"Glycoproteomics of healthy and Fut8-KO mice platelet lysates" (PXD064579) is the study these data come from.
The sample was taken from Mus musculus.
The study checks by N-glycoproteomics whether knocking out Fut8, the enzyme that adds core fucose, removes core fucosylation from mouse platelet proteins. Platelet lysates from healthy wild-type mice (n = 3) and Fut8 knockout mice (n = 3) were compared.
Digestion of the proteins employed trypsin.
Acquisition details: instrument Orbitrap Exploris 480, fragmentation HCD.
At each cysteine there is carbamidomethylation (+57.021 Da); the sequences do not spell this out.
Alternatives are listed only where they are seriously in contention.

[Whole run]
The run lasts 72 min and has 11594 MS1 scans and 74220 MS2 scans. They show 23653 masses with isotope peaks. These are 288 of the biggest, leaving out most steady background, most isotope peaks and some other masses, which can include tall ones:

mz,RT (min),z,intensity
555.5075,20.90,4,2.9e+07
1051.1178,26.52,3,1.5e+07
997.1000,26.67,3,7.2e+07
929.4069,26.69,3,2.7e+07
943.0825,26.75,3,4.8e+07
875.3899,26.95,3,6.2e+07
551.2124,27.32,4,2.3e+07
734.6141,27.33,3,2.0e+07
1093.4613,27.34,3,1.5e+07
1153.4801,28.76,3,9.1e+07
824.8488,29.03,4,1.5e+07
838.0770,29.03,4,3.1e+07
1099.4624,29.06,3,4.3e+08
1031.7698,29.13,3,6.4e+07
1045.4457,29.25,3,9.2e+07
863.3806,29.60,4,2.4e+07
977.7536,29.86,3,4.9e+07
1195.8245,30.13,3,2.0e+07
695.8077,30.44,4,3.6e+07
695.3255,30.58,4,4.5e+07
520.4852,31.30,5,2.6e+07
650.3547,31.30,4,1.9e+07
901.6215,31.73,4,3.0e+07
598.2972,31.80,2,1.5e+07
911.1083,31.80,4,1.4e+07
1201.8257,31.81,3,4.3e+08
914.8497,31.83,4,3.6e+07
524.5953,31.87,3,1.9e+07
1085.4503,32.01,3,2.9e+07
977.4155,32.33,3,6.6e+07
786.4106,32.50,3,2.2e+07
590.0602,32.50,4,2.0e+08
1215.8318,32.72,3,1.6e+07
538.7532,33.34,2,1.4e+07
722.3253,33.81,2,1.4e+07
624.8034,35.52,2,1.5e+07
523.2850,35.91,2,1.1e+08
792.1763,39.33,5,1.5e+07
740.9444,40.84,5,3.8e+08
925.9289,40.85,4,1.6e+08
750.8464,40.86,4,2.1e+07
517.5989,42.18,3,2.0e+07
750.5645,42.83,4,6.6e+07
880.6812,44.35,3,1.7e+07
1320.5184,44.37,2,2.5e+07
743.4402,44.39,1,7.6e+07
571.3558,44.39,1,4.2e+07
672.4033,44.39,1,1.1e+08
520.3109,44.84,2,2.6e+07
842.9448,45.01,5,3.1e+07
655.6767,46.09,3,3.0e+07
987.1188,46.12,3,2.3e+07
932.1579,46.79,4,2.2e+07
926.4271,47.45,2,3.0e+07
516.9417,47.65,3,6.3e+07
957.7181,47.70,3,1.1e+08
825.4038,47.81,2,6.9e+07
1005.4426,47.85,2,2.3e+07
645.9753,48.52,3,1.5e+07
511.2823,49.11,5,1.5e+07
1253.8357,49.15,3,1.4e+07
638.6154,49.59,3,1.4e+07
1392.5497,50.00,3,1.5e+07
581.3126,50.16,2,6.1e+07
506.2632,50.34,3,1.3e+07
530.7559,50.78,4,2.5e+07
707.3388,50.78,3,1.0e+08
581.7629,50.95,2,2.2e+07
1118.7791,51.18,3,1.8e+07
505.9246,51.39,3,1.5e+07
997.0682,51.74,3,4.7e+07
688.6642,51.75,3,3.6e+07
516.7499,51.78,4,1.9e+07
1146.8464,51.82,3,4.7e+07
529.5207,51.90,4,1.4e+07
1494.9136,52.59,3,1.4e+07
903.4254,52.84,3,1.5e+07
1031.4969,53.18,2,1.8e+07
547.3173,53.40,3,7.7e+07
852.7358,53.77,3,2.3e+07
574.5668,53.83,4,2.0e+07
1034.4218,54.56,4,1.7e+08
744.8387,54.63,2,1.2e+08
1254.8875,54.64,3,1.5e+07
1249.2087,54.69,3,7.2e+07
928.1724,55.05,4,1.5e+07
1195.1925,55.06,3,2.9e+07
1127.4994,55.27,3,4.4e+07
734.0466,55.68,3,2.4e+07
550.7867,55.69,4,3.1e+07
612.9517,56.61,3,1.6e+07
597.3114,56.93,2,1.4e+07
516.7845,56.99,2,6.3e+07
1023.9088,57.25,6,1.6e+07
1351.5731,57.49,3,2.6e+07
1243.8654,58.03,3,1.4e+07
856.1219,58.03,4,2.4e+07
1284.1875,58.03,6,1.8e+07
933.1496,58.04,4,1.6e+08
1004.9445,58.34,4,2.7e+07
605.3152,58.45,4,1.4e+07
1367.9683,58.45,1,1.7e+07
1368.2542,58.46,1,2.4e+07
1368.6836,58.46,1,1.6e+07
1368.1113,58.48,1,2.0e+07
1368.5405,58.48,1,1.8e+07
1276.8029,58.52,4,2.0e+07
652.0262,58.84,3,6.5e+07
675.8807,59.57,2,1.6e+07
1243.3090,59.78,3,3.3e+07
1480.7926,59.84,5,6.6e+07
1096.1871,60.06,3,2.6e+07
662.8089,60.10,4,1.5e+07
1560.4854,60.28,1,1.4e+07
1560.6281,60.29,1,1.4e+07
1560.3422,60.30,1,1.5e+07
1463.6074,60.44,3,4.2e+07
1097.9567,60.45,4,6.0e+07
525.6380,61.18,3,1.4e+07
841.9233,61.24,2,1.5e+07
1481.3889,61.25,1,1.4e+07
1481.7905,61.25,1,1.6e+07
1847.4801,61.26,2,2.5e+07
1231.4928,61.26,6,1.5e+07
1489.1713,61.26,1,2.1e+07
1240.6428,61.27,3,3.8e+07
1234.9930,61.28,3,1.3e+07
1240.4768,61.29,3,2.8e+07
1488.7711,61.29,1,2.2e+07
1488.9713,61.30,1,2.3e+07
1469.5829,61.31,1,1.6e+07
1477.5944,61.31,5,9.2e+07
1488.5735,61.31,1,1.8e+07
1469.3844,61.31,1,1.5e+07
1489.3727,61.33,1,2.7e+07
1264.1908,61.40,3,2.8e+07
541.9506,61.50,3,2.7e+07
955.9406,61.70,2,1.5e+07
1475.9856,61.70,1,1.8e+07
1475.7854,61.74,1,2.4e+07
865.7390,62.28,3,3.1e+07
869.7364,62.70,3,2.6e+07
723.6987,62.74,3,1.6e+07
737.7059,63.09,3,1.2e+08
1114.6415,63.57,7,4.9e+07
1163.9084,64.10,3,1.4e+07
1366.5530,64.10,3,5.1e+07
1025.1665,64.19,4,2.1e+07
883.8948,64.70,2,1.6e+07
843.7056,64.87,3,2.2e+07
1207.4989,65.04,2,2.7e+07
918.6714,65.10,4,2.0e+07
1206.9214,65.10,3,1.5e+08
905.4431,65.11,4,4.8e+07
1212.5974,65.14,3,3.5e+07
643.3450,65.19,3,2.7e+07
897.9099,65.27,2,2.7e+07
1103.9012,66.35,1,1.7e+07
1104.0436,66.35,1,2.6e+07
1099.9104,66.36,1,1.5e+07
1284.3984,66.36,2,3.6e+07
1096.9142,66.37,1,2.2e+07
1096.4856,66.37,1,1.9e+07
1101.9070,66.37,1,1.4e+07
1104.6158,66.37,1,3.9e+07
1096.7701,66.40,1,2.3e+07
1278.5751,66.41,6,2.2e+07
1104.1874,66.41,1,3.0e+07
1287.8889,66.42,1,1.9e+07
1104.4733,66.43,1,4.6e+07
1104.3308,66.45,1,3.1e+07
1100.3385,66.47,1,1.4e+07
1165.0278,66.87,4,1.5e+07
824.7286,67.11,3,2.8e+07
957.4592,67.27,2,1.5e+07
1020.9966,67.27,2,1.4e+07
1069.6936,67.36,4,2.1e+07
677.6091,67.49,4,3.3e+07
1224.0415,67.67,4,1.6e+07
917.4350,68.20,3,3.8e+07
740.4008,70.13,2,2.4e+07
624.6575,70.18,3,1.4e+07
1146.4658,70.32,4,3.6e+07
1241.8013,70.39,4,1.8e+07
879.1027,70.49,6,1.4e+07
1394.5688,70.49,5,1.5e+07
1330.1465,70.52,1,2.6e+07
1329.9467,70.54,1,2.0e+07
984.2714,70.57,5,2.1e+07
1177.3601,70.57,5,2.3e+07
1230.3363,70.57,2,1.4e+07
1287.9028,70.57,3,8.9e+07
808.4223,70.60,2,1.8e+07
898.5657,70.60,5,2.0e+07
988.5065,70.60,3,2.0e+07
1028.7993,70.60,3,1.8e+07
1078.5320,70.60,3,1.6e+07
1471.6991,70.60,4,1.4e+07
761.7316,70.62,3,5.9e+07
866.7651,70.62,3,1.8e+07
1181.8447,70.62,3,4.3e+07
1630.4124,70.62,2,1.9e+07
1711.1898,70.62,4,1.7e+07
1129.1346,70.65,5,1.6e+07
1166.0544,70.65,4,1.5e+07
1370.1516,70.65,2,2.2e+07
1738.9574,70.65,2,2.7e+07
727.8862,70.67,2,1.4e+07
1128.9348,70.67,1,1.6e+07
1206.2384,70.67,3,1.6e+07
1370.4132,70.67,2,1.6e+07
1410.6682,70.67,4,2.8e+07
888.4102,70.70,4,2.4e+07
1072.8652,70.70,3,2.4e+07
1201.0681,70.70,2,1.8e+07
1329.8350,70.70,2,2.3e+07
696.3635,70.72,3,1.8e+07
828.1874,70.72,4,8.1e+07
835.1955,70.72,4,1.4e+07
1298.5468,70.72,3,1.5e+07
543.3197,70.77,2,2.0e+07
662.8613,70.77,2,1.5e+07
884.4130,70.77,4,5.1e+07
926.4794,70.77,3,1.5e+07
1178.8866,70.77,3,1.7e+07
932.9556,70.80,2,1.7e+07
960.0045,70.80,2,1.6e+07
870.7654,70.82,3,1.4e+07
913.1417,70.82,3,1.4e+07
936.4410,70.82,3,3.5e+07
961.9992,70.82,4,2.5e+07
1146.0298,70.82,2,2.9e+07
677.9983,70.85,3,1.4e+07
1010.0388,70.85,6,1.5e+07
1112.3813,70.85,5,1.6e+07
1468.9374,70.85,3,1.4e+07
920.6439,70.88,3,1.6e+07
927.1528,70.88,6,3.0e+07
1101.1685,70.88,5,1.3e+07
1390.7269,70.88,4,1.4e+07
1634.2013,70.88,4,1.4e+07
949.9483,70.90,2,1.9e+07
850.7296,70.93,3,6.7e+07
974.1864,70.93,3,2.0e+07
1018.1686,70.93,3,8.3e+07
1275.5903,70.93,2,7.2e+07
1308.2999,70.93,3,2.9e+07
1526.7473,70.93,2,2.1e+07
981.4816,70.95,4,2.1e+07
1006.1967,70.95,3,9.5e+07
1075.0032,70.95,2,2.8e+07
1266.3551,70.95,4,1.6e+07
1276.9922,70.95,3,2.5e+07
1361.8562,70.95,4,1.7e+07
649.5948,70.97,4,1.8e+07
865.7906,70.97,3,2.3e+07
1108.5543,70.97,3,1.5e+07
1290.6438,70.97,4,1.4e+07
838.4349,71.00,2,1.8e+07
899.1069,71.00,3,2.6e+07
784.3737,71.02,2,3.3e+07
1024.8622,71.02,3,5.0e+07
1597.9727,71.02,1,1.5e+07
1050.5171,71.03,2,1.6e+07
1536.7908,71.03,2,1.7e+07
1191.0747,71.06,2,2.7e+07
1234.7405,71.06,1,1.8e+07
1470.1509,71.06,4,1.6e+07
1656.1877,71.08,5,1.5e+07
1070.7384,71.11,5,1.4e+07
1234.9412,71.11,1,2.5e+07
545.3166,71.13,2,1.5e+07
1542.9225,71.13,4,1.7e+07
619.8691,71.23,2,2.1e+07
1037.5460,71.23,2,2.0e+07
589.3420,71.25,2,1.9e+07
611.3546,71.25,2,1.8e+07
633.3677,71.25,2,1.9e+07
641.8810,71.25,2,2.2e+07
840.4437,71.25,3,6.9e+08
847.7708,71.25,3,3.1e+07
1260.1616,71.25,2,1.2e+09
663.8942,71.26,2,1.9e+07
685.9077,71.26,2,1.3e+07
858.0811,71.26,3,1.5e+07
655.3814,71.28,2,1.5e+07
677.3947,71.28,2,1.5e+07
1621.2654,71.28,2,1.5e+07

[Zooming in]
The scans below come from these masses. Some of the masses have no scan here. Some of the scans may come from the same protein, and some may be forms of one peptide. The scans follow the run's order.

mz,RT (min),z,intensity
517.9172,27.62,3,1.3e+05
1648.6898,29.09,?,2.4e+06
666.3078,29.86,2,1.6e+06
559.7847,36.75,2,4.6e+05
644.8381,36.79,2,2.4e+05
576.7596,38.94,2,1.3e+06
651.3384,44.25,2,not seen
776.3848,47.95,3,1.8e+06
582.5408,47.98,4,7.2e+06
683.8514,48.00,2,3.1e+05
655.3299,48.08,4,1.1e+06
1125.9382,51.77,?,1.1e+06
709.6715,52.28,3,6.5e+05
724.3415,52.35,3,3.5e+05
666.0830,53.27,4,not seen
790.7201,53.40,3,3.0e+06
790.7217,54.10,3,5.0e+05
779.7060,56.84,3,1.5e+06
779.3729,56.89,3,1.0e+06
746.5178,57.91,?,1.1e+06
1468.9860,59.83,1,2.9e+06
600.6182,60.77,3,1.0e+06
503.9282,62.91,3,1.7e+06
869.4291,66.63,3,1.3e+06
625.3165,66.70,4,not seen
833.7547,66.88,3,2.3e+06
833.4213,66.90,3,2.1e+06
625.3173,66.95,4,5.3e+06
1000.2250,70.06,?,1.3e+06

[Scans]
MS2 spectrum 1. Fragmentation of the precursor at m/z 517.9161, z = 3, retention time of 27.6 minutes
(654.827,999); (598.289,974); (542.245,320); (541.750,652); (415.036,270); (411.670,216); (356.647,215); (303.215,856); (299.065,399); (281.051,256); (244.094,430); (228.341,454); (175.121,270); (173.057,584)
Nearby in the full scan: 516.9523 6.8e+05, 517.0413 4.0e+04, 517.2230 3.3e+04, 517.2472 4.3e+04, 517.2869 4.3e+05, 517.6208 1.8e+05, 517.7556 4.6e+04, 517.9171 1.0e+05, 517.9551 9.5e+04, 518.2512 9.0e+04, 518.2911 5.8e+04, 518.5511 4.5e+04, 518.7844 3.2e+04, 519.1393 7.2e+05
Proposed sequence: DGALICTSCRDKR - 0.99
Assigned peaks: 173.057: b_2, 175.121: y_1, 244.094: b_3, 303.215: y_2, 541.750: y_8++, 598.289: y_9++, 654.827: y_10++

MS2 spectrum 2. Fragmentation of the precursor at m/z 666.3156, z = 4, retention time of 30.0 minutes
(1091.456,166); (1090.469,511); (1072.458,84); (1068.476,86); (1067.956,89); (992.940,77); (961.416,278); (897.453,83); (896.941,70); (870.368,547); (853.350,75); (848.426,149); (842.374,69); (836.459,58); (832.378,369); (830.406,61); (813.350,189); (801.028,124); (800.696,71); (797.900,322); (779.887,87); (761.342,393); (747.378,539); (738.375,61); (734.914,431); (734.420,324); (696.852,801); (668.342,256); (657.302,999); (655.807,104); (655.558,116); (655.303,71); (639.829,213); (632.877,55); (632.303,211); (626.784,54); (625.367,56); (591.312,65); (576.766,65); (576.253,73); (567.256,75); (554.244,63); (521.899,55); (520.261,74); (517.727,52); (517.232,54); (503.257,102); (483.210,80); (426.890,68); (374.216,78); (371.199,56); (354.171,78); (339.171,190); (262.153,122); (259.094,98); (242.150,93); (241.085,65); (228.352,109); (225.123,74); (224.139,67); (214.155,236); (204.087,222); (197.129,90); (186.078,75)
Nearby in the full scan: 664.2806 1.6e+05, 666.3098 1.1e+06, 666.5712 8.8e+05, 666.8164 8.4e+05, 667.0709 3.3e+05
Proposed sequence: REPDSNGGGPTTTGGPPAGAEEAQRPR - 0.90
Assigned peaks: 426.890: y_12+++, 567.256: b_5-H2O, 576.253: b_12-H2O++, 591.312: y_11++, 626.784: b_13-H2O++, 639.829: y_12++, 668.342: y_13++, 696.852: y_14++, 738.375: y_15-H2O++, 747.378: y_15++, 797.900: y_16++, 813.350: b_8, 842.374: a_9, 848.426: y_17++, 853.350: b_9-NH3, 870.368: b_9, 896.941: y_18++, 1068.476: b_11

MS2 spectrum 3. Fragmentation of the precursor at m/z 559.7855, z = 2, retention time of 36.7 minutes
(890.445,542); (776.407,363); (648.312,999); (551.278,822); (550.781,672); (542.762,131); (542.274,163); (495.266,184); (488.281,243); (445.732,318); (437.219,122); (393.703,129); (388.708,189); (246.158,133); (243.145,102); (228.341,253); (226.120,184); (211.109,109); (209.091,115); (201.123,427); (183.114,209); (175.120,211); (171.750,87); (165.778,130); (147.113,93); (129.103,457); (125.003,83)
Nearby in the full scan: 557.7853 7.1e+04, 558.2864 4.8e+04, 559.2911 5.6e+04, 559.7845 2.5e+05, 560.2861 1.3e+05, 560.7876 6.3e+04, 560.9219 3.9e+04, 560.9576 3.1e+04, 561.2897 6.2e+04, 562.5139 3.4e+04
Proposed sequence: EVNKCEIAR - 0.99
Assigned peaks: 175.120: y_1, 201.123: a_2, 211.109: b_2-H2O, 243.145: int NK, 246.158: y_2, 388.708: y_6++, 437.219: y_7-NH3++, 445.732: y_7++, 488.281: y_4, 495.266: y_8++, 550.781: precursor-H2O++, 551.278: precursor-NH3++, 648.312: y_5, 776.407: y_6, 890.445: y_7

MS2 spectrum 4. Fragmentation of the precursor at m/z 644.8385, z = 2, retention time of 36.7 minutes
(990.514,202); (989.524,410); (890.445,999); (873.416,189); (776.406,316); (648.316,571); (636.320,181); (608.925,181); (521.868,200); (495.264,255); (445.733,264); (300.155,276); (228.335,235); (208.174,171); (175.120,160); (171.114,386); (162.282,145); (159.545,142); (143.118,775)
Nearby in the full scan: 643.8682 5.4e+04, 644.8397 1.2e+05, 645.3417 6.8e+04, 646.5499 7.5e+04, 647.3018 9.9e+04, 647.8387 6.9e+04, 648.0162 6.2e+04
Compared with scan 3, the neutral mass is about 170.11 Da heavier. Recurring here: that scan's y_1, y_5, y_6, y_7, y_7++ and y_8++.
Proposed sequence: GLEVNKCEIAR - 0.99
Assigned peaks: 143.118: a_2, 171.114: b_2, 175.120: y_1, 300.155: b_3, 445.733: y_7++, 495.264: y_8++, 636.320: precursor-NH3++, 648.316: y_5, 776.406: y_6, 873.416: y_7-NH3, 890.445: y_7, 989.524: y_8

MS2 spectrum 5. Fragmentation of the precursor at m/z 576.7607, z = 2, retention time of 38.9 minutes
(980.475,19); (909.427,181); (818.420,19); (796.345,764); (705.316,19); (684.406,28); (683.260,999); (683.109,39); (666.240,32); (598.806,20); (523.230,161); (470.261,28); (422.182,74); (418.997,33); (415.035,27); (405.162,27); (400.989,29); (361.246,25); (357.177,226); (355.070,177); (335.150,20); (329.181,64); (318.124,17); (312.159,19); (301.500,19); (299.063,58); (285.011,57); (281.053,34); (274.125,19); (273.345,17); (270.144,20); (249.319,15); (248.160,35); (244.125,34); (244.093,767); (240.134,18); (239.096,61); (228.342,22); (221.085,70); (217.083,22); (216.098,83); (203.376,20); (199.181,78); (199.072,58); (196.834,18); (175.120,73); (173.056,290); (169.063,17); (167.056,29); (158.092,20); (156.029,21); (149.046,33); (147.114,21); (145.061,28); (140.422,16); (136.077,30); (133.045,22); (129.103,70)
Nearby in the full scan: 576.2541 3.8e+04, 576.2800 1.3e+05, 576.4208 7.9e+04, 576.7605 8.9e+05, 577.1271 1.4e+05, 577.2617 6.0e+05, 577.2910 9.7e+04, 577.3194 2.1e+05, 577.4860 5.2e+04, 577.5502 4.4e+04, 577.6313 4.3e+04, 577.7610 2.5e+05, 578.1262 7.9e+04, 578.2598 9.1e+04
Relative to scan 1, this peptide measures about 399.22 Da lighter. The peaks in common include scan 1's b_2, b_3 and y_1.
Proposed sequence: DGALICTSCR - 0.99
Assigned peaks: 133.045: imm C(cam), 145.061: a_2, 158.092: y_1-NH3, 173.056: b_2, 175.120: y_1, 216.098: a_3, 244.093: b_3, 274.125: int IC, 318.124: y_2-NH3, 329.181: a_4, 335.150: y_2, 357.177: b_4, 422.182: y_3, 470.261: b_5, 523.230: y_4, 666.240: y_5-NH3, 683.260: y_5, 796.345: y_6, 909.427: y_7, 980.475: y_8

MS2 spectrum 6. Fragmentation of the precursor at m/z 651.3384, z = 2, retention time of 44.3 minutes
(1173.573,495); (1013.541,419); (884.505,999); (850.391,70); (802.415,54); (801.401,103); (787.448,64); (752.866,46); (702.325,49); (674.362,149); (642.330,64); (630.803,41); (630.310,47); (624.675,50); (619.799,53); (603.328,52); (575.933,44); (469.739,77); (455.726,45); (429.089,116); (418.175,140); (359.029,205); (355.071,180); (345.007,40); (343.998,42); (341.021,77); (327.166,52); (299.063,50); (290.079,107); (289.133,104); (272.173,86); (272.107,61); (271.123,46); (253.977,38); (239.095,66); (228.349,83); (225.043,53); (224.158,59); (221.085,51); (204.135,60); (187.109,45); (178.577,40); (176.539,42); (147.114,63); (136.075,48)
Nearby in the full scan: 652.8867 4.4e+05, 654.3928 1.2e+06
Proposed sequence: KCEPIAMTVPR - 0.99
Assigned peaks: 271.123: b_2-H2O, 272.107: b_2-NH3, 272.173: y_2, 289.133: b_2, 290.079: int CE, 418.175: b_3, 603.328: y_5, 642.330: precursor-H2O++, 674.362: y_6, 787.448: y_7, 884.505: y_8, 1013.541: y_9, 1173.573: y_10

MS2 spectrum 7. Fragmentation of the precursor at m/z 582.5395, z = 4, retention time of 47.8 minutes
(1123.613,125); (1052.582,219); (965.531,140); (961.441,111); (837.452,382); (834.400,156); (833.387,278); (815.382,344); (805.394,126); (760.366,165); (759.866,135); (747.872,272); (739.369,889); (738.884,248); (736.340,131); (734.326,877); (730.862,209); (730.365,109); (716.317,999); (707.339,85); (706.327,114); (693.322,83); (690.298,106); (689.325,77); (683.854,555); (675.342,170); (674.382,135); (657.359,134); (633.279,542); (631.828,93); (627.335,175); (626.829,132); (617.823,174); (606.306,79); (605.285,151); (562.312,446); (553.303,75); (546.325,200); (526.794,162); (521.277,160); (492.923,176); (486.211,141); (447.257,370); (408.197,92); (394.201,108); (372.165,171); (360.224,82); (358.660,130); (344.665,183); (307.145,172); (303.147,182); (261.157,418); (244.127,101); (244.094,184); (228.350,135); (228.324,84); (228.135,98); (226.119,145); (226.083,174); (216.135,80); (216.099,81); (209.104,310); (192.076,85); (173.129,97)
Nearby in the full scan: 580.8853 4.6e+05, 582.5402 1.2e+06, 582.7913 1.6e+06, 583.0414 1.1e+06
Proposed sequence: AHYGGFTVQNEASKYQVSVNK - 0.99
Assigned peaks: 209.104: b_2, 216.099: int NE-CO, 216.135: int SK, 226.083: int NE-H2O, 228.135: int VQ, 244.094: int NE, 244.127: y_2-NH3, 261.157: y_2, 358.660: b_7-H2O++, 360.224: y_3, 372.165: b_3, 408.197: b_8-H2O++, 447.257: y_4, 486.211: b_5, 526.794: y_9++, 546.325: y_5, 553.303: y_10-H2O++, 562.312: y_10++, 605.285: a_6, 617.823: y_11-H2O++, 626.829: y_11++, 627.335: y_11++ 13C, 633.279: b_6, 657.359: y_6-NH3, 674.382: y_6, 675.342: y_12-NH3++, 683.854: y_12++, 706.327: a_7, 716.317: b_7-H2O, 734.326: b_7, 738.884: y_13-H2O++, 739.369: y_13-NH3++, 747.872: y_13++, 815.382: b_8-H2O, 833.387: b_8, 837.452: y_7, 961.441: b_9, 965.531: y_8, 1052.582: y_9, 1123.613: y_10

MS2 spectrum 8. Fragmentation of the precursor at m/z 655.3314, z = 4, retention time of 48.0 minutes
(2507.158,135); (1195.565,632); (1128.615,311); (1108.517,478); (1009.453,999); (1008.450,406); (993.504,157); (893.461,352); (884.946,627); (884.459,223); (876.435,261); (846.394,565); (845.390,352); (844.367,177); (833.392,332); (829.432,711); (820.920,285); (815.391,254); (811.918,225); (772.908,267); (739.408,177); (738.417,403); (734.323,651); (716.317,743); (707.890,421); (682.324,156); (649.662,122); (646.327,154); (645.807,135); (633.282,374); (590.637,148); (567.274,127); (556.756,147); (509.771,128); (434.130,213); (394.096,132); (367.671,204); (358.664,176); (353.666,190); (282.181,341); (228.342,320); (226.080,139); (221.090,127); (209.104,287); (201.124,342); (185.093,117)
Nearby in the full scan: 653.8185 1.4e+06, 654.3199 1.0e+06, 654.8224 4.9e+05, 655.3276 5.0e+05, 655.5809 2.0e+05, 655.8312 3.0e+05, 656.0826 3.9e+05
Compared with scan 7, the neutral mass is about 291.17 Da heavier. Shared peaks include that scan's b_2, b_6, b_7 and b_8. Shifted by that mass, divided by the ion's charge: that scan's y_4 to 738.417 (y_6 here), y_7 to 1128.615 (y_9 here), y_10++ to 707.890 (y_12++ here), y_12++ to 829.432 (y_14++ here), y_13++ to 893.461 (y_15++ here).
Proposed sequence: AHYGGFTVQNEASKYQVSVNKYK - 0.90
Assigned peaks: 201.124: int TV, 209.104: b_2, 358.664: b_7-H2O++, 367.671: b_7++, 633.282: b_6, 707.890: y_12++, 716.317: b_7-H2O, 734.323: b_7, 738.417: y_6, 815.391: b_8-H2O, 820.920: y_14-NH3++, 829.432: y_14++, 833.392: b_8, 884.459: y_15-H2O++, 884.946: y_15-NH3++, 893.461: y_15++, 993.504: y_17++, 1128.615: y_9

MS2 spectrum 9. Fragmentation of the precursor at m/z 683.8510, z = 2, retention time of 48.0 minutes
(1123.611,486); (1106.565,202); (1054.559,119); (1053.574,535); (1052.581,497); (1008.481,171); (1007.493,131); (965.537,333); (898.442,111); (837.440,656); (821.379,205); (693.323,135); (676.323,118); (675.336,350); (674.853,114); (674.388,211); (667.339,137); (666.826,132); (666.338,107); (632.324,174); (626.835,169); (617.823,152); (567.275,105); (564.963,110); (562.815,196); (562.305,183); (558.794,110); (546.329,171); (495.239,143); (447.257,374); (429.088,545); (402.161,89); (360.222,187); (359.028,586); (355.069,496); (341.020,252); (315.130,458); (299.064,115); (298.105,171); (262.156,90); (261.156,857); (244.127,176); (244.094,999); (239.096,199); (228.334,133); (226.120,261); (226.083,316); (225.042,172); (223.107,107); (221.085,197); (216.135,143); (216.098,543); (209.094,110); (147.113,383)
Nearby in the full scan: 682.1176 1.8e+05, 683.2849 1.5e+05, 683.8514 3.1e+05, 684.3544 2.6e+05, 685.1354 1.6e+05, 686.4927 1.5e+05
Compared with scan 7, the neutral mass is about 960.44 Da lighter. The two peak together, so the shorter may have broken off the longer in the ion source. The peaks in common include that scan's y_5, y_6, y_7, y_8, y_9, y_10, y_10++ and y_11++.
Proposed sequence: NEASKYQVSVNK - 0.99
Assigned peaks: 147.113: y_1, 216.098: a_2, 216.135: int SK, 226.083: b_2-H2O, 244.094: b_2, 244.127: y_2-NH3, 261.156: y_2, 298.105: b_3-NH3, 315.130: b_3, 360.222: y_3, 402.161: b_4, 447.257: y_4, 495.239: b_9-H2O++, 546.329: y_5, 562.305: y_10++, 617.823: y_11-H2O++, 626.835: y_11++, 674.388: y_6, 674.853: precursor-H2O++, 675.336: precursor-NH3++, 693.323: b_6, 821.379: b_7, 837.440: y_7, 965.537: y_8, 1007.493: b_9, 1052.581: y_9, 1106.565: b_10, 1123.611: y_10

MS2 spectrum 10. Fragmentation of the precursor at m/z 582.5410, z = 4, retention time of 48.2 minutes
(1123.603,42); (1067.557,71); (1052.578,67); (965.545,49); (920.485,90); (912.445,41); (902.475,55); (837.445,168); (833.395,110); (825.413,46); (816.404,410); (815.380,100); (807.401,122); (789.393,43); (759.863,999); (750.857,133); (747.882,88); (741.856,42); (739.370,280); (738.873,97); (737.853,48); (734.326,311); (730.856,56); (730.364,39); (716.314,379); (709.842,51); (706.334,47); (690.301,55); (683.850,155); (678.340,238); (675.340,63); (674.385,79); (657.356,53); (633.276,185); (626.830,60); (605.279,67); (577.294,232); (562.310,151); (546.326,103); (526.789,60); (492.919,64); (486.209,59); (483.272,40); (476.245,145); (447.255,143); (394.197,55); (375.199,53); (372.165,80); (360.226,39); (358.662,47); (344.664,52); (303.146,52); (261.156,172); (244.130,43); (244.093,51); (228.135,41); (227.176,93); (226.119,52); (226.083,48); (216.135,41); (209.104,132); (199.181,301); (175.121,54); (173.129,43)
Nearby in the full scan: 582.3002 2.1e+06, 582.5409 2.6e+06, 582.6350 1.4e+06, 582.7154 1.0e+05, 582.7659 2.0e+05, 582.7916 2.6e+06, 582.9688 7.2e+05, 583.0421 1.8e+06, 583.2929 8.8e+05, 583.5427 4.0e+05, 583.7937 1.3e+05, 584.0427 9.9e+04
The same precursor as scan 7 and at about the same time. Recurring here: that scan's y_8, y_9, y_9++, y_10, y_10++, y_11++, y_12++ and y_13++.
Proposed sequence: AHYGGFTVQNEASKYQVSVNK - 0.99
Assigned peaks: 209.104: b_2, 216.135: int SK, 226.083: int NE-H2O, 228.135: int VQ, 244.093: int NE, 244.130: y_2-NH3, 261.156: y_2, 358.662: b_7-H2O++, 360.226: y_3, 372.165: b_3, 447.255: y_4, 483.272: y_8++, 486.209: b_5, 526.789: y_9++, 546.326: y_5, 562.310: y_10++, 605.279: a_6, 626.830: y_11++, 633.276: b_6, 657.356: y_6-NH3, 674.385: y_6, 675.340: y_12-NH3++, 683.850: y_12++, 706.334: a_7, 716.314: b_7-H2O, 734.326: b_7, 738.873: y_13-H2O++, 739.370: y_13-NH3++, 747.882: y_13++, 815.380: b_8-H2O, 833.395: b_8, 837.445: y_7, 965.545: y_8, 1052.578: y_9, 1123.603: y_10
Probably mixed in: ILTERGYSFTTTAER [z=3] - 175.121: y_1, 227.176: b_2, 375.199: y_3, 476.245: y_4, 577.294: y_5, 678.340: y_6, 825.413: y_7, 912.445: y_8, 920.485: b_8, 1067.557: b_9

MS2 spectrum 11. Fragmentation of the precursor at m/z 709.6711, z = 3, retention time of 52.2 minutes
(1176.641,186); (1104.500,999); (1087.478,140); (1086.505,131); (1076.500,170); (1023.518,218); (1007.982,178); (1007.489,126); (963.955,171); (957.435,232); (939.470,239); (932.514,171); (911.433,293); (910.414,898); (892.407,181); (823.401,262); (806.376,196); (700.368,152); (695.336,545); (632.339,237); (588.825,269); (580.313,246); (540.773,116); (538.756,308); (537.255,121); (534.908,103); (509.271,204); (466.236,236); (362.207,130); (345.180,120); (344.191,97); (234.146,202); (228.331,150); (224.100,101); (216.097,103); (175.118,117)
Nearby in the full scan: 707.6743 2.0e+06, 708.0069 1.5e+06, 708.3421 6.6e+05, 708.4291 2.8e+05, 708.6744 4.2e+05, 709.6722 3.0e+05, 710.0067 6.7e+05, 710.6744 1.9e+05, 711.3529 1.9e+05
Proposed sequence: LSSVSSHDSGFISQDAFQSK - 0.99
Assigned peaks: 216.097: int SQ, 234.146: y_2, 344.191: y_3-H2O, 345.180: y_3-NH3, 362.207: y_3, 509.271: y_4, 580.313: y_5, 695.336: y_6, 806.376: y_7-NH3, 823.401: y_7, 911.433: y_17-H2O++, 957.435: b_10, 963.955: y_18++, 1023.518: y_9, 1086.505: b_11-H2O, 1104.500: b_11

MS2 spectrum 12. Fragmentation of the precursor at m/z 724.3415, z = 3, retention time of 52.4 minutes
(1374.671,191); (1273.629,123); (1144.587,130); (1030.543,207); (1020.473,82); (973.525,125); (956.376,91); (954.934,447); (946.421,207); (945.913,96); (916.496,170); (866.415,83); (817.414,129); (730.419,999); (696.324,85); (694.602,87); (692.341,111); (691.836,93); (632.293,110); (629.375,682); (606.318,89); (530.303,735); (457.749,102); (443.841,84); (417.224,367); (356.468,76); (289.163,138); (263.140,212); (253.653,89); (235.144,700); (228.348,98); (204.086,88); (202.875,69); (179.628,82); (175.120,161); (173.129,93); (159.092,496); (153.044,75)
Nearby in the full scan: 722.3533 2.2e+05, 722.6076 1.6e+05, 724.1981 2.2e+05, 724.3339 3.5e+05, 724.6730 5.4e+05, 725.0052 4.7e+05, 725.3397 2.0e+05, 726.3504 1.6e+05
Proposed sequence: VYCDMKTENGGWTVIQNR - 0.99
Assigned peaks: 159.092: imm W, 175.120: y_1, 235.144: a_2, 263.140: b_2, 289.163: y_2, 417.224: y_3, 530.303: y_4, 629.375: y_5, 730.419: y_6, 817.414: y_14++, 866.415: y_15-NH3++, 916.496: y_7, 946.421: y_16-NH3++, 954.934: y_16++, 973.525: y_8, 1030.543: y_9, 1144.587: y_10, 1273.629: y_11, 1374.671: y_12

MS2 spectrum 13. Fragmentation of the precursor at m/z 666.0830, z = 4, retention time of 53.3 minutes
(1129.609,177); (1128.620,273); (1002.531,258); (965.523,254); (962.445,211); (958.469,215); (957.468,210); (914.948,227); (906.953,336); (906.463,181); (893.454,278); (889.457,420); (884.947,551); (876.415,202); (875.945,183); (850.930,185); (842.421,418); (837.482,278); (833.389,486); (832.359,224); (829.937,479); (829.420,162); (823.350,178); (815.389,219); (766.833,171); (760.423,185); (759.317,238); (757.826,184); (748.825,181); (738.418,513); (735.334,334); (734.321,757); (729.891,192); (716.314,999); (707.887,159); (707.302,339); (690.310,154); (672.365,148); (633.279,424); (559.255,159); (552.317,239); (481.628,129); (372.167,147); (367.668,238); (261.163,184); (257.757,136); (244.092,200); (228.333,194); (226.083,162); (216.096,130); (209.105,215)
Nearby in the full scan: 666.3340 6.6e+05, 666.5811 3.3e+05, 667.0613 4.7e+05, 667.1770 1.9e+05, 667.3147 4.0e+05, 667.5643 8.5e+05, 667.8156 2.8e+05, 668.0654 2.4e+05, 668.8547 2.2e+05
Proposed sequence: unknown

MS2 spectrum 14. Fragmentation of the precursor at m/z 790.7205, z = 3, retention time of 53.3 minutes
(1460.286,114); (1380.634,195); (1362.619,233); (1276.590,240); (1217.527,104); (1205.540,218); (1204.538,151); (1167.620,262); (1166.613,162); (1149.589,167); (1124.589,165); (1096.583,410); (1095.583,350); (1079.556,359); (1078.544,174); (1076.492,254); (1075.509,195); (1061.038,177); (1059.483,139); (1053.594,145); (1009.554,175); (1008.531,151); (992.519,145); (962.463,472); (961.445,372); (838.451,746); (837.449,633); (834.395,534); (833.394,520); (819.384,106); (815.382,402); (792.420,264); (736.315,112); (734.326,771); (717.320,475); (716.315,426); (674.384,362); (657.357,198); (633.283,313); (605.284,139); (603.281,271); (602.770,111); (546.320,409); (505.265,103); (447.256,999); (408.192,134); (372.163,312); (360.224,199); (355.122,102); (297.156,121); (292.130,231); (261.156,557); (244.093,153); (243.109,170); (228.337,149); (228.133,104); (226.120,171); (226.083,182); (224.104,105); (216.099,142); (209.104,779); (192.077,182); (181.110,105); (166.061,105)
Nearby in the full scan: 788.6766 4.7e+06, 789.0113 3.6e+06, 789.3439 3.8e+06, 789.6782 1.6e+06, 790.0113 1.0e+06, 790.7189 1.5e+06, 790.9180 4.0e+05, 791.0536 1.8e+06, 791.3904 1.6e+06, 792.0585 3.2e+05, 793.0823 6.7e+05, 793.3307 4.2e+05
Compared with scan 10, this peptide measures about 43.00 Da heavier. The peaks in common include that scan's b_7, b_8, y_2, y_3, y_4, y_5, y_6 and y_7. Shifted by that mass: scan 10's y_8 to 1008.531, y_9 to 1095.583, y_10 to 1166.613.
Proposed sequence: AHYGGFTVQNEASK[Carbamyl]YQVSVNK - 0.90
Assigned peaks: 181.110: a_2, 209.104: b_2, 216.099: int NE-CO, 226.083: int NE-H2O, 228.133: int VQ, 243.109: int QN, 244.093: int NE, 261.156: y_2, 292.130: int YQ, 360.224: y_3, 372.163: b_3, 408.192: b_8-H2O++, 447.256: y_4, 546.320: y_5, 602.770: b_11++, 605.284: a_6, 633.283: b_6, 657.357: y_6-NH3, 674.384: y_6, 716.315: b_7-H2O, 734.326: b_7, 815.382: b_8-H2O, 833.394: b_8, 834.395: b_8 13C, 837.449: y_7, 961.445: b_9, 962.463: b_17++, 1008.531: y_8, 1075.509: b_10, 1078.544: y_9-NH3, 1095.583: y_9, 1096.583: y_9 13C, 1149.589: y_10-NH3, 1166.613: y_10, 1204.538: b_11, 1205.540: b_11 13C, 1362.619: b_13

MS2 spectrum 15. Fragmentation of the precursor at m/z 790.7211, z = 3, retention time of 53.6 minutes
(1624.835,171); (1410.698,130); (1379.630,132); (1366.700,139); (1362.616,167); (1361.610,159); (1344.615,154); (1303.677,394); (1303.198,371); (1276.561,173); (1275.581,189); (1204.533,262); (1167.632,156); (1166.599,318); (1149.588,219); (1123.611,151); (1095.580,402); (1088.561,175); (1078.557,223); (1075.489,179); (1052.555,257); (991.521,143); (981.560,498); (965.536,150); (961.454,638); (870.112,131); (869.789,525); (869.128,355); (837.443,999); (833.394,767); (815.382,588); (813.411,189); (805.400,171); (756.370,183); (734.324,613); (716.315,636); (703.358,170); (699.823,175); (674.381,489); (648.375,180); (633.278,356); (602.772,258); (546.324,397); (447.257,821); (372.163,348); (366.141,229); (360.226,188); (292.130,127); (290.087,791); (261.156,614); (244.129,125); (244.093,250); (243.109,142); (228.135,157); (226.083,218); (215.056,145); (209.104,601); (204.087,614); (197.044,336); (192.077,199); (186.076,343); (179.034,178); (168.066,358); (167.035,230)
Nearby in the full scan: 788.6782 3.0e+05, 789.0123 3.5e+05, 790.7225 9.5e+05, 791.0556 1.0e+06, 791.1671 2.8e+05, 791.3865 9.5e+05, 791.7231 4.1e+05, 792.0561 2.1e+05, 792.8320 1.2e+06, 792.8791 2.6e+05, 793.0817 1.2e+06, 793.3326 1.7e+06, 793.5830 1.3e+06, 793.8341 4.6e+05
Same precursor as scan 14 and at about the same time. Recurring here: scan 14's b_13, y_2, y_3, y_4, y_5, y_6, y_7 and y_9.
Proposed sequence: AHYGGFTVQNEASK[Carbamyl]YQVSVNK - 0.90
Assigned peaks: 209.104: b_2, 226.083: int NE-H2O, 228.135: int VQ, 243.109: int QN, 244.093: int NE, 244.129: y_2-NH3, 261.156: y_2, 292.130: int YQ, 360.226: y_3, 372.163: b_3, 447.257: y_4, 546.324: y_5, 602.772: b_11++, 633.278: b_6, 674.381: y_6, 716.315: b_7-H2O, 734.324: b_7, 805.400: a_8, 815.382: b_8-H2O, 833.394: b_8, 837.443: y_7, 961.454: b_9, 991.521: y_8-NH3, 1075.489: b_10, 1078.557: y_9-NH3, 1095.580: y_9, 1149.588: y_10-NH3, 1204.533: b_11, 1275.581: b_12, 1362.616: b_13

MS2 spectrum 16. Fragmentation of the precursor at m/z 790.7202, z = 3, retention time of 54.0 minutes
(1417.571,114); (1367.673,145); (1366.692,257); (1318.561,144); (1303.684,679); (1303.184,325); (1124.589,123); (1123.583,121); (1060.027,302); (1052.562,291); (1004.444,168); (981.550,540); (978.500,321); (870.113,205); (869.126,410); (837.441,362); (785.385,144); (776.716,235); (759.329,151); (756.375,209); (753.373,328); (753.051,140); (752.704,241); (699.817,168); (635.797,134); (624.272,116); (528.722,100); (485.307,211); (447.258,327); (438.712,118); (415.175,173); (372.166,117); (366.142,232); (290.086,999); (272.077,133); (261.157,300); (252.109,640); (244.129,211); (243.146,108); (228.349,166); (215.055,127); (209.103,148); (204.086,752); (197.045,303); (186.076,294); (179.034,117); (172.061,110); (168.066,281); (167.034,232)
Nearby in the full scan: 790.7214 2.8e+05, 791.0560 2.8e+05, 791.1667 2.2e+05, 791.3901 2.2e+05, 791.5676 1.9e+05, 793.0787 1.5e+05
Proposed sequence: [Carbamyl]-AHYGGFTVQNEASKYQVSVNK - 0.35
Assigned peaks: 243.146: y_2-H2O, 244.129: y_2-NH3, 252.109: b_2, 261.157: y_2, 415.175: b_3, 438.712: b_8++, 447.258: y_4, 624.272: b_11++, 752.704: y_20+++, 759.329: b_7-H2O, 837.441: y_7, 978.500: y_18++, 1004.444: b_9, 1052.562: y_9, 1060.027: y_19++, 1318.561: b_12, 1366.692: y_12

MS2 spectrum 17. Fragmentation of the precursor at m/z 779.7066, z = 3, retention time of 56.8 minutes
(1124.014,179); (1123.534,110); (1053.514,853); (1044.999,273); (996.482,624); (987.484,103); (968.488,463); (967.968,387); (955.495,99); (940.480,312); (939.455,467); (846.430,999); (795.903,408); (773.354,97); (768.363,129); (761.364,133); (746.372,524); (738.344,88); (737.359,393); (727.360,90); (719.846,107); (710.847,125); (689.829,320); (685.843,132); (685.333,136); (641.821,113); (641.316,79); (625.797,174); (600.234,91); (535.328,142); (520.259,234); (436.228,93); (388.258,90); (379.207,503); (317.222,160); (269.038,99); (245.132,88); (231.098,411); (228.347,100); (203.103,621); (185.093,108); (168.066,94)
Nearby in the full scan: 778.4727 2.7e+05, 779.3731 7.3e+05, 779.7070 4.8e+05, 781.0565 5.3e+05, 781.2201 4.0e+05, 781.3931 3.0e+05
Proposed sequence: TENGGWTVIQNRQDGSVDFGR with an M+1 precursor - 0.99
Assigned peaks: 203.103: a_2, 231.098: b_2, 379.207: y_3, 625.797: y_11++, 689.829: y_12++, 737.359: y_7, 746.372: y_13++, 773.354: precursor-H2O+++, 795.903: y_14++, 846.430: y_15++, 939.455: y_16++, 967.968: y_17++, 987.484: y_18-H2O++, 996.482: y_18++, 1044.999: y_19-NH3++, 1053.514: y_19++

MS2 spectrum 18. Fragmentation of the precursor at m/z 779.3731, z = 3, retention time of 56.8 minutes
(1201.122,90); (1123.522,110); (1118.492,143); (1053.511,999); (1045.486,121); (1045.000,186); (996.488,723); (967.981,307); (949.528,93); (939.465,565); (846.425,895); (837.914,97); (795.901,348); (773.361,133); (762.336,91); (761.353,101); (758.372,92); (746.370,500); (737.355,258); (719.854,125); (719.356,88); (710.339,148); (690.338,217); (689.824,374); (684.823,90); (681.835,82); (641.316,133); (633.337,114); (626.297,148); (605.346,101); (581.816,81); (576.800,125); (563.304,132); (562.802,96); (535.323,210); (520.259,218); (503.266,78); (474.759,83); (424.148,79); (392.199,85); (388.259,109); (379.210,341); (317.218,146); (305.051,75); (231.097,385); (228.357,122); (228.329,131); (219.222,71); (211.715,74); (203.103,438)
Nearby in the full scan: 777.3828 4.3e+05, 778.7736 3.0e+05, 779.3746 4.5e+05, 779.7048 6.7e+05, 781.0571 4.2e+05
Proposed sequence: TENGGWTVIQNRQDGSVDFGR - 0.99
Assigned peaks: 203.103: a_2, 231.097: b_2, 379.210: y_3, 689.824: y_12++, 719.356: y_7-H2O, 737.355: y_7, 746.370: y_13++, 773.361: precursor-H2O+++, 795.901: y_14++, 837.914: y_15-NH3++, 846.425: y_15++, 939.465: y_16++, 967.981: y_17++, 996.488: y_18++, 1045.000: y_19-NH3++, 1053.511: y_19++

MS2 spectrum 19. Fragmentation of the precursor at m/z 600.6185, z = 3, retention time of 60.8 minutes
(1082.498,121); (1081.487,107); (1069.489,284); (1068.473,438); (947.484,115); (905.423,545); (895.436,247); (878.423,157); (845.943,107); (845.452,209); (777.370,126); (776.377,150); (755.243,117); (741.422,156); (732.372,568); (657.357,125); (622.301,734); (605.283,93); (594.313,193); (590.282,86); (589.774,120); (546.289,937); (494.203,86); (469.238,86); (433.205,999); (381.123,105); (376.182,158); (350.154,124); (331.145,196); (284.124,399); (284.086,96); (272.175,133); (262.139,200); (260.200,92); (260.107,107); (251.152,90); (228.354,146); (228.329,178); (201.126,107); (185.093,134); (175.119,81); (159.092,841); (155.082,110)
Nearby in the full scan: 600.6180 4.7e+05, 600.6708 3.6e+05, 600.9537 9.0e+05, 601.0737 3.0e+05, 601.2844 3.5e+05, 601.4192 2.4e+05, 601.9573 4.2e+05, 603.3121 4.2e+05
Proposed sequence: KYCGLPGEYWLGNDK - 0.99
Assigned peaks: 155.082: int PG, 159.092: imm W, 262.139: y_2, 284.124: int PGE, 331.145: int CGL, 376.182: y_3, 381.123: int YCG, 433.205: y_4, 546.289: y_5, 589.774: y_10++, 605.283: b_5-NH3, 622.301: b_5, 732.372: y_6, 776.377: b_7, 895.436: y_7, 905.423: b_8, 1068.473: b_9, 1081.487: y_9, 1082.498: y_9 13C

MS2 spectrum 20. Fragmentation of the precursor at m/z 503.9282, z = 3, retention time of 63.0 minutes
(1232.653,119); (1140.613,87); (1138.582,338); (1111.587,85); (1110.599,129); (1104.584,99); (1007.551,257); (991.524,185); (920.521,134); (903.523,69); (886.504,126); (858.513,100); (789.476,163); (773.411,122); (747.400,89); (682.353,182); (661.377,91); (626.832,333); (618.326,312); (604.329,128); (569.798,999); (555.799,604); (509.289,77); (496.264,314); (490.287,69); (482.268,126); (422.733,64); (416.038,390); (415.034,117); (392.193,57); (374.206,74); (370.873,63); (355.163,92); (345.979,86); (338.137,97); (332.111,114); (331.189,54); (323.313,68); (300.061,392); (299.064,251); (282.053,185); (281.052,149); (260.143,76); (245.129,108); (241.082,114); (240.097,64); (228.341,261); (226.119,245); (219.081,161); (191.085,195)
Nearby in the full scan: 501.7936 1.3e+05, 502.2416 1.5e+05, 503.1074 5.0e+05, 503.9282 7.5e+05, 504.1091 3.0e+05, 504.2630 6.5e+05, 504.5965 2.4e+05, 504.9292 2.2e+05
Proposed sequence: MSMKIRPFFPQQ - 0.99
Assigned peaks: 191.085: a_2, 219.081: b_2, 332.111: b_3-H2O, 355.163: y_3-NH3, 374.206: b_6++, 422.733: b_7++, 496.264: b_8++, 569.798: b_9++, 618.326: b_10++, 682.353: b_11++, 747.400: b_6, 991.524: b_8, 1110.599: a_9, 1138.582: b_9

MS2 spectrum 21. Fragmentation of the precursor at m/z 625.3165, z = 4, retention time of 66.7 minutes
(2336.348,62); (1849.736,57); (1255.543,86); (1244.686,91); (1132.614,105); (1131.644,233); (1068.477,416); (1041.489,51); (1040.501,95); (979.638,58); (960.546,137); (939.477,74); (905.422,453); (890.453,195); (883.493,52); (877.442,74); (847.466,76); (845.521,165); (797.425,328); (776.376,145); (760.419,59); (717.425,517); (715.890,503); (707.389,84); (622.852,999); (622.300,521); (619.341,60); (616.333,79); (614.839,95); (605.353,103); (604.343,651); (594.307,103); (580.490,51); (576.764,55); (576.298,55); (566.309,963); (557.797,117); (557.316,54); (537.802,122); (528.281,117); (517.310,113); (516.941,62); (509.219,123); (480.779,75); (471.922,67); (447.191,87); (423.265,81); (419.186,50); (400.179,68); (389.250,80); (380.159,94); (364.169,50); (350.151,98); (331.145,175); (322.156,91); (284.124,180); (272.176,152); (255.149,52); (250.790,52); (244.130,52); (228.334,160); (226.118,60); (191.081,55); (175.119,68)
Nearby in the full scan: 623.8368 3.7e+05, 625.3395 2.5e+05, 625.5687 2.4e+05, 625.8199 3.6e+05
Relative to scan 19, the neutral mass is about 698.40 Da heavier. The peaks in common include scan 19's b_5, b_7, b_8 and b_9. Moved by the same mass: that scan's y_2 to 960.546 (y_8 here), y_5 to 1244.686 (y_11 here).
Proposed sequence: KYCGLPGEYWLGNDKISQLTR - 0.99
Assigned peaks: 175.119: y_1, 244.130: int DK, 284.124: int PGE, 322.156: int YW-CO, 331.145: int CGL, 350.151: int YW, 389.250: y_3, 423.265: y_7++, 447.191: int PGEY, 480.779: y_8++, 509.219: b_4, 517.310: y_4, 537.802: y_9++, 557.797: y_10-NH3++, 566.309: y_10++, 594.307: a_5, 604.343: y_5, 622.300: b_5, 622.852: y_11++, 715.890: y_12++, 717.425: y_6, 776.376: b_7, 797.425: y_13++, 845.521: y_7, 890.453: y_15++, 905.422: b_8, 960.546: y_8, 1068.477: b_9, 1244.686: y_11

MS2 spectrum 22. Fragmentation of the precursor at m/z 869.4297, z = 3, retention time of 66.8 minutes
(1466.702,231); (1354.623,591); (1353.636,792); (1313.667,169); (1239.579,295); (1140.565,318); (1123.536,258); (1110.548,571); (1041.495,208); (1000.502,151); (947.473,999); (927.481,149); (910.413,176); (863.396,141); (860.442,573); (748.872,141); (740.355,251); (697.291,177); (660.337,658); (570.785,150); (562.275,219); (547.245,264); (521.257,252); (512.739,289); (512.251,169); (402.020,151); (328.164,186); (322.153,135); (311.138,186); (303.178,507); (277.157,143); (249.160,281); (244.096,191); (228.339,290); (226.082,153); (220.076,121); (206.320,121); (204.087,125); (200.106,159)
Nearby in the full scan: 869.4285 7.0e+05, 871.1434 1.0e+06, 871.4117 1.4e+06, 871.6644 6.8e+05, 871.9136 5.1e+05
Proposed sequence: QAQVKENENVINEYSSILEDQR - 0.99
Assigned peaks: 200.106: b_2, 303.178: y_2, 311.138: b_3-NH3, 322.153: y_5-NH3++, 328.164: b_3, 512.251: b_9-H2O++, 512.739: b_9-NH3++, 521.257: b_9++, 547.245: y_4, 562.275: b_10-NH3++, 570.785: b_10++, 660.337: y_5, 740.355: b_13-NH3++, 748.872: b_13++, 860.442: y_7, 910.413: b_8-NH3, 947.473: y_8, 1041.495: b_9, 1110.548: y_9, 1123.536: b_10-NH3, 1140.565: b_10, 1239.579: y_10, 1353.636: y_11, 1466.702: y_12

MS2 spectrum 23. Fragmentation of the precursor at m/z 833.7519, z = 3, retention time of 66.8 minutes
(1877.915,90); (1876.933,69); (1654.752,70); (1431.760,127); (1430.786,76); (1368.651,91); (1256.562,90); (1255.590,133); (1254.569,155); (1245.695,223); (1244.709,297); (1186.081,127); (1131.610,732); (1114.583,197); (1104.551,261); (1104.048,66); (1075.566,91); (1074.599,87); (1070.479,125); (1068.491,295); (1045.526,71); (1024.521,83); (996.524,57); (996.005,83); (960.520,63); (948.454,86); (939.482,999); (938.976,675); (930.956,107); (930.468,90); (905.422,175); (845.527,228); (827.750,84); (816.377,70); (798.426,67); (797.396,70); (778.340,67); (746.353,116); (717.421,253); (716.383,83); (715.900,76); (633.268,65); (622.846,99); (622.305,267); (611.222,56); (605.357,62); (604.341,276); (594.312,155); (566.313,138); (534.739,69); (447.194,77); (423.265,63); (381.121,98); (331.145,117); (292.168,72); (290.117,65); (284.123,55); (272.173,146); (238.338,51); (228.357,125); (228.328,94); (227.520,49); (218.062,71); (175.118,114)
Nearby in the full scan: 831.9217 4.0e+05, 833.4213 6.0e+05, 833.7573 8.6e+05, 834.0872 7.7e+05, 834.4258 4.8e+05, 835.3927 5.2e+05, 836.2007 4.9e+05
Proposed sequence: unknown

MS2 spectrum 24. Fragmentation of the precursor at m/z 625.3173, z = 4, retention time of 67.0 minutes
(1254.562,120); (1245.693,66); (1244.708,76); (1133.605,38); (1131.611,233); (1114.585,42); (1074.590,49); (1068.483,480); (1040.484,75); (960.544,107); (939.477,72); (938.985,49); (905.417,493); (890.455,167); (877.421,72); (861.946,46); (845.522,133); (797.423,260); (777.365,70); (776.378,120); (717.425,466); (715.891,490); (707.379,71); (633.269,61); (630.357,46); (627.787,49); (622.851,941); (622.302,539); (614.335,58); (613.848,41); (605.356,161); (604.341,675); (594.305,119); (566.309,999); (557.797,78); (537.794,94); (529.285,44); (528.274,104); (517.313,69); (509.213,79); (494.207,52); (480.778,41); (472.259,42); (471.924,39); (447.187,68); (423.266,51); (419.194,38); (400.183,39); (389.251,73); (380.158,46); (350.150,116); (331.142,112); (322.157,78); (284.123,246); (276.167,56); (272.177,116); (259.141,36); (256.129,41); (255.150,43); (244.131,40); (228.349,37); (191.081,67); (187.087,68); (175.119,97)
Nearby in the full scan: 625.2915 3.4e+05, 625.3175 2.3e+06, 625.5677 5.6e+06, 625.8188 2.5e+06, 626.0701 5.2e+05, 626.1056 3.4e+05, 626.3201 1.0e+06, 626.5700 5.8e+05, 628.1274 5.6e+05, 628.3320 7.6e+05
Same precursor as scan 21 and at about the same time. Shared peaks include that scan's y_8, y_8++, y_9++, y_10++, y_11++, y_12++, y_13++ and y_15++.
Proposed sequence: KYCGLPGEYWLGNDKISQLTR - 0.99
Assigned peaks: 175.119: y_1, 244.131: int DK, 259.141: y_2-NH3, 276.167: y_2, 284.123: int PGE, 322.157: int YW-CO, 331.142: int CGL, 350.150: int YW, 389.251: y_3, 400.183: int LGND, 423.266: y_7++, 447.187: int PGEY, 472.259: y_8-NH3++, 480.778: y_8++, 494.207: int YCGL, 509.213: b_4, 517.313: y_4, 529.285: y_9-NH3++, 537.794: y_9++, 557.797: y_10-NH3++, 566.309: y_10++, 594.305: a_5, 604.341: y_5, 613.848: y_11-H2O++, 614.335: y_11-NH3++, 622.302: b_5, 622.851: y_11++, 627.787: b_10++, 633.269: int PGEYW, 707.379: y_12-NH3++, 715.891: y_12++, 717.425: y_6, 776.378: b_7, 797.423: y_13++, 845.522: y_7, 861.946: y_14++, 877.421: a_8, 890.455: y_15++, 905.417: b_8, 938.985: y_16++, 960.544: y_8, 1040.484: a_9, 1068.483: b_9, 1074.590: y_9, 1114.585: y_10-NH3, 1131.611: y_10, 1254.562: b_10

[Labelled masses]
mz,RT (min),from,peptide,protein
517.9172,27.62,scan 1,DGALICTSCRDKR,Coro1a
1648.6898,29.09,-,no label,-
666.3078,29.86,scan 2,REPDSNGGGPTTTGGPPAGAEEAQRPR,Mtss1
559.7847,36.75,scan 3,EVNKCEIAR,Coro1a
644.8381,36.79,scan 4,GLEVNKCEIAR,Coro1a
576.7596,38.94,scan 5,DGALICTSCR,Coro1a
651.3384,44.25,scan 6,KCEPIAMTVPR,Coro1a
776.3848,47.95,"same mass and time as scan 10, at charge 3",AHYGGFTVQNEASKYQVSVNK,Fgb
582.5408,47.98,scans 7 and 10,AHYGGFTVQNEASKYQVSVNK,Fgb
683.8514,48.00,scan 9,NEASKYQVSVNK,Fgb
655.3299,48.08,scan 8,AHYGGFTVQNEASKYQVSVNKYK,Fgb
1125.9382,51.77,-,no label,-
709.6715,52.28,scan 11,LSSVSSHDSGFISQDAFQSK,Mtss1
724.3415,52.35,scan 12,VYCDMKTENGGWTVIQNR,Fgb
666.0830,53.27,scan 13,no label,-
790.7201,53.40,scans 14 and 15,AHYGGFTVQNEASK[Carbamyl]YQVSVNK,Fgb
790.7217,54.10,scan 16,[Carbamyl]-AHYGGFTVQNEASKYQVSVNK (only a guess),"Fgb, if the peptide is right"
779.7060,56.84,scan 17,TENGGWTVIQNRQDGSVDFGR with an M+1 precursor,Fgb
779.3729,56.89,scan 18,TENGGWTVIQNRQDGSVDFGR,Fgb
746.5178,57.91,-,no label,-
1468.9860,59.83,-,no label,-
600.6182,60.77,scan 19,KYCGLPGEYWLGNDK,Fgb
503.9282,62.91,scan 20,MSMKIRPFFPQQ,Fgb
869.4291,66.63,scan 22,QAQVKENENVINEYSSILEDQR,Fgb
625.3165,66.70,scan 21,KYCGLPGEYWLGNDKISQLTR,Fgb
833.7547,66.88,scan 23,no label,-
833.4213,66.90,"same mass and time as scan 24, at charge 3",KYCGLPGEYWLGNDKISQLTR,Fgb
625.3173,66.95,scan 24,KYCGLPGEYWLGNDKISQLTR,Fgb
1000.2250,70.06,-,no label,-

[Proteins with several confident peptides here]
- Scans 1, 3, 4, 5 and 6: 5 peptides of Coronin-1A (Coro1a, O89053). These scans cover residues 187-199, 326-336 and 344-354 of its 461 residues.
- Scans 2 and 11: 2 peptides of Protein MTSS 1 (Mtss1, Q8R1S4). These scans cover residues 318-337 and 437-463 of its 759 residues.
- Scans 7, 8, 9, 10, 12, 14, 15, 17, 18, 19, 20, 21, 22 and 24: 9 peptides of Fibrinogen beta chain (Fgb, Q8K0E8). These scans cover residues 149-170, 258-284, 304-324, 344-366 and 470-481 of its 481 residues. Scan 16 may belong here too.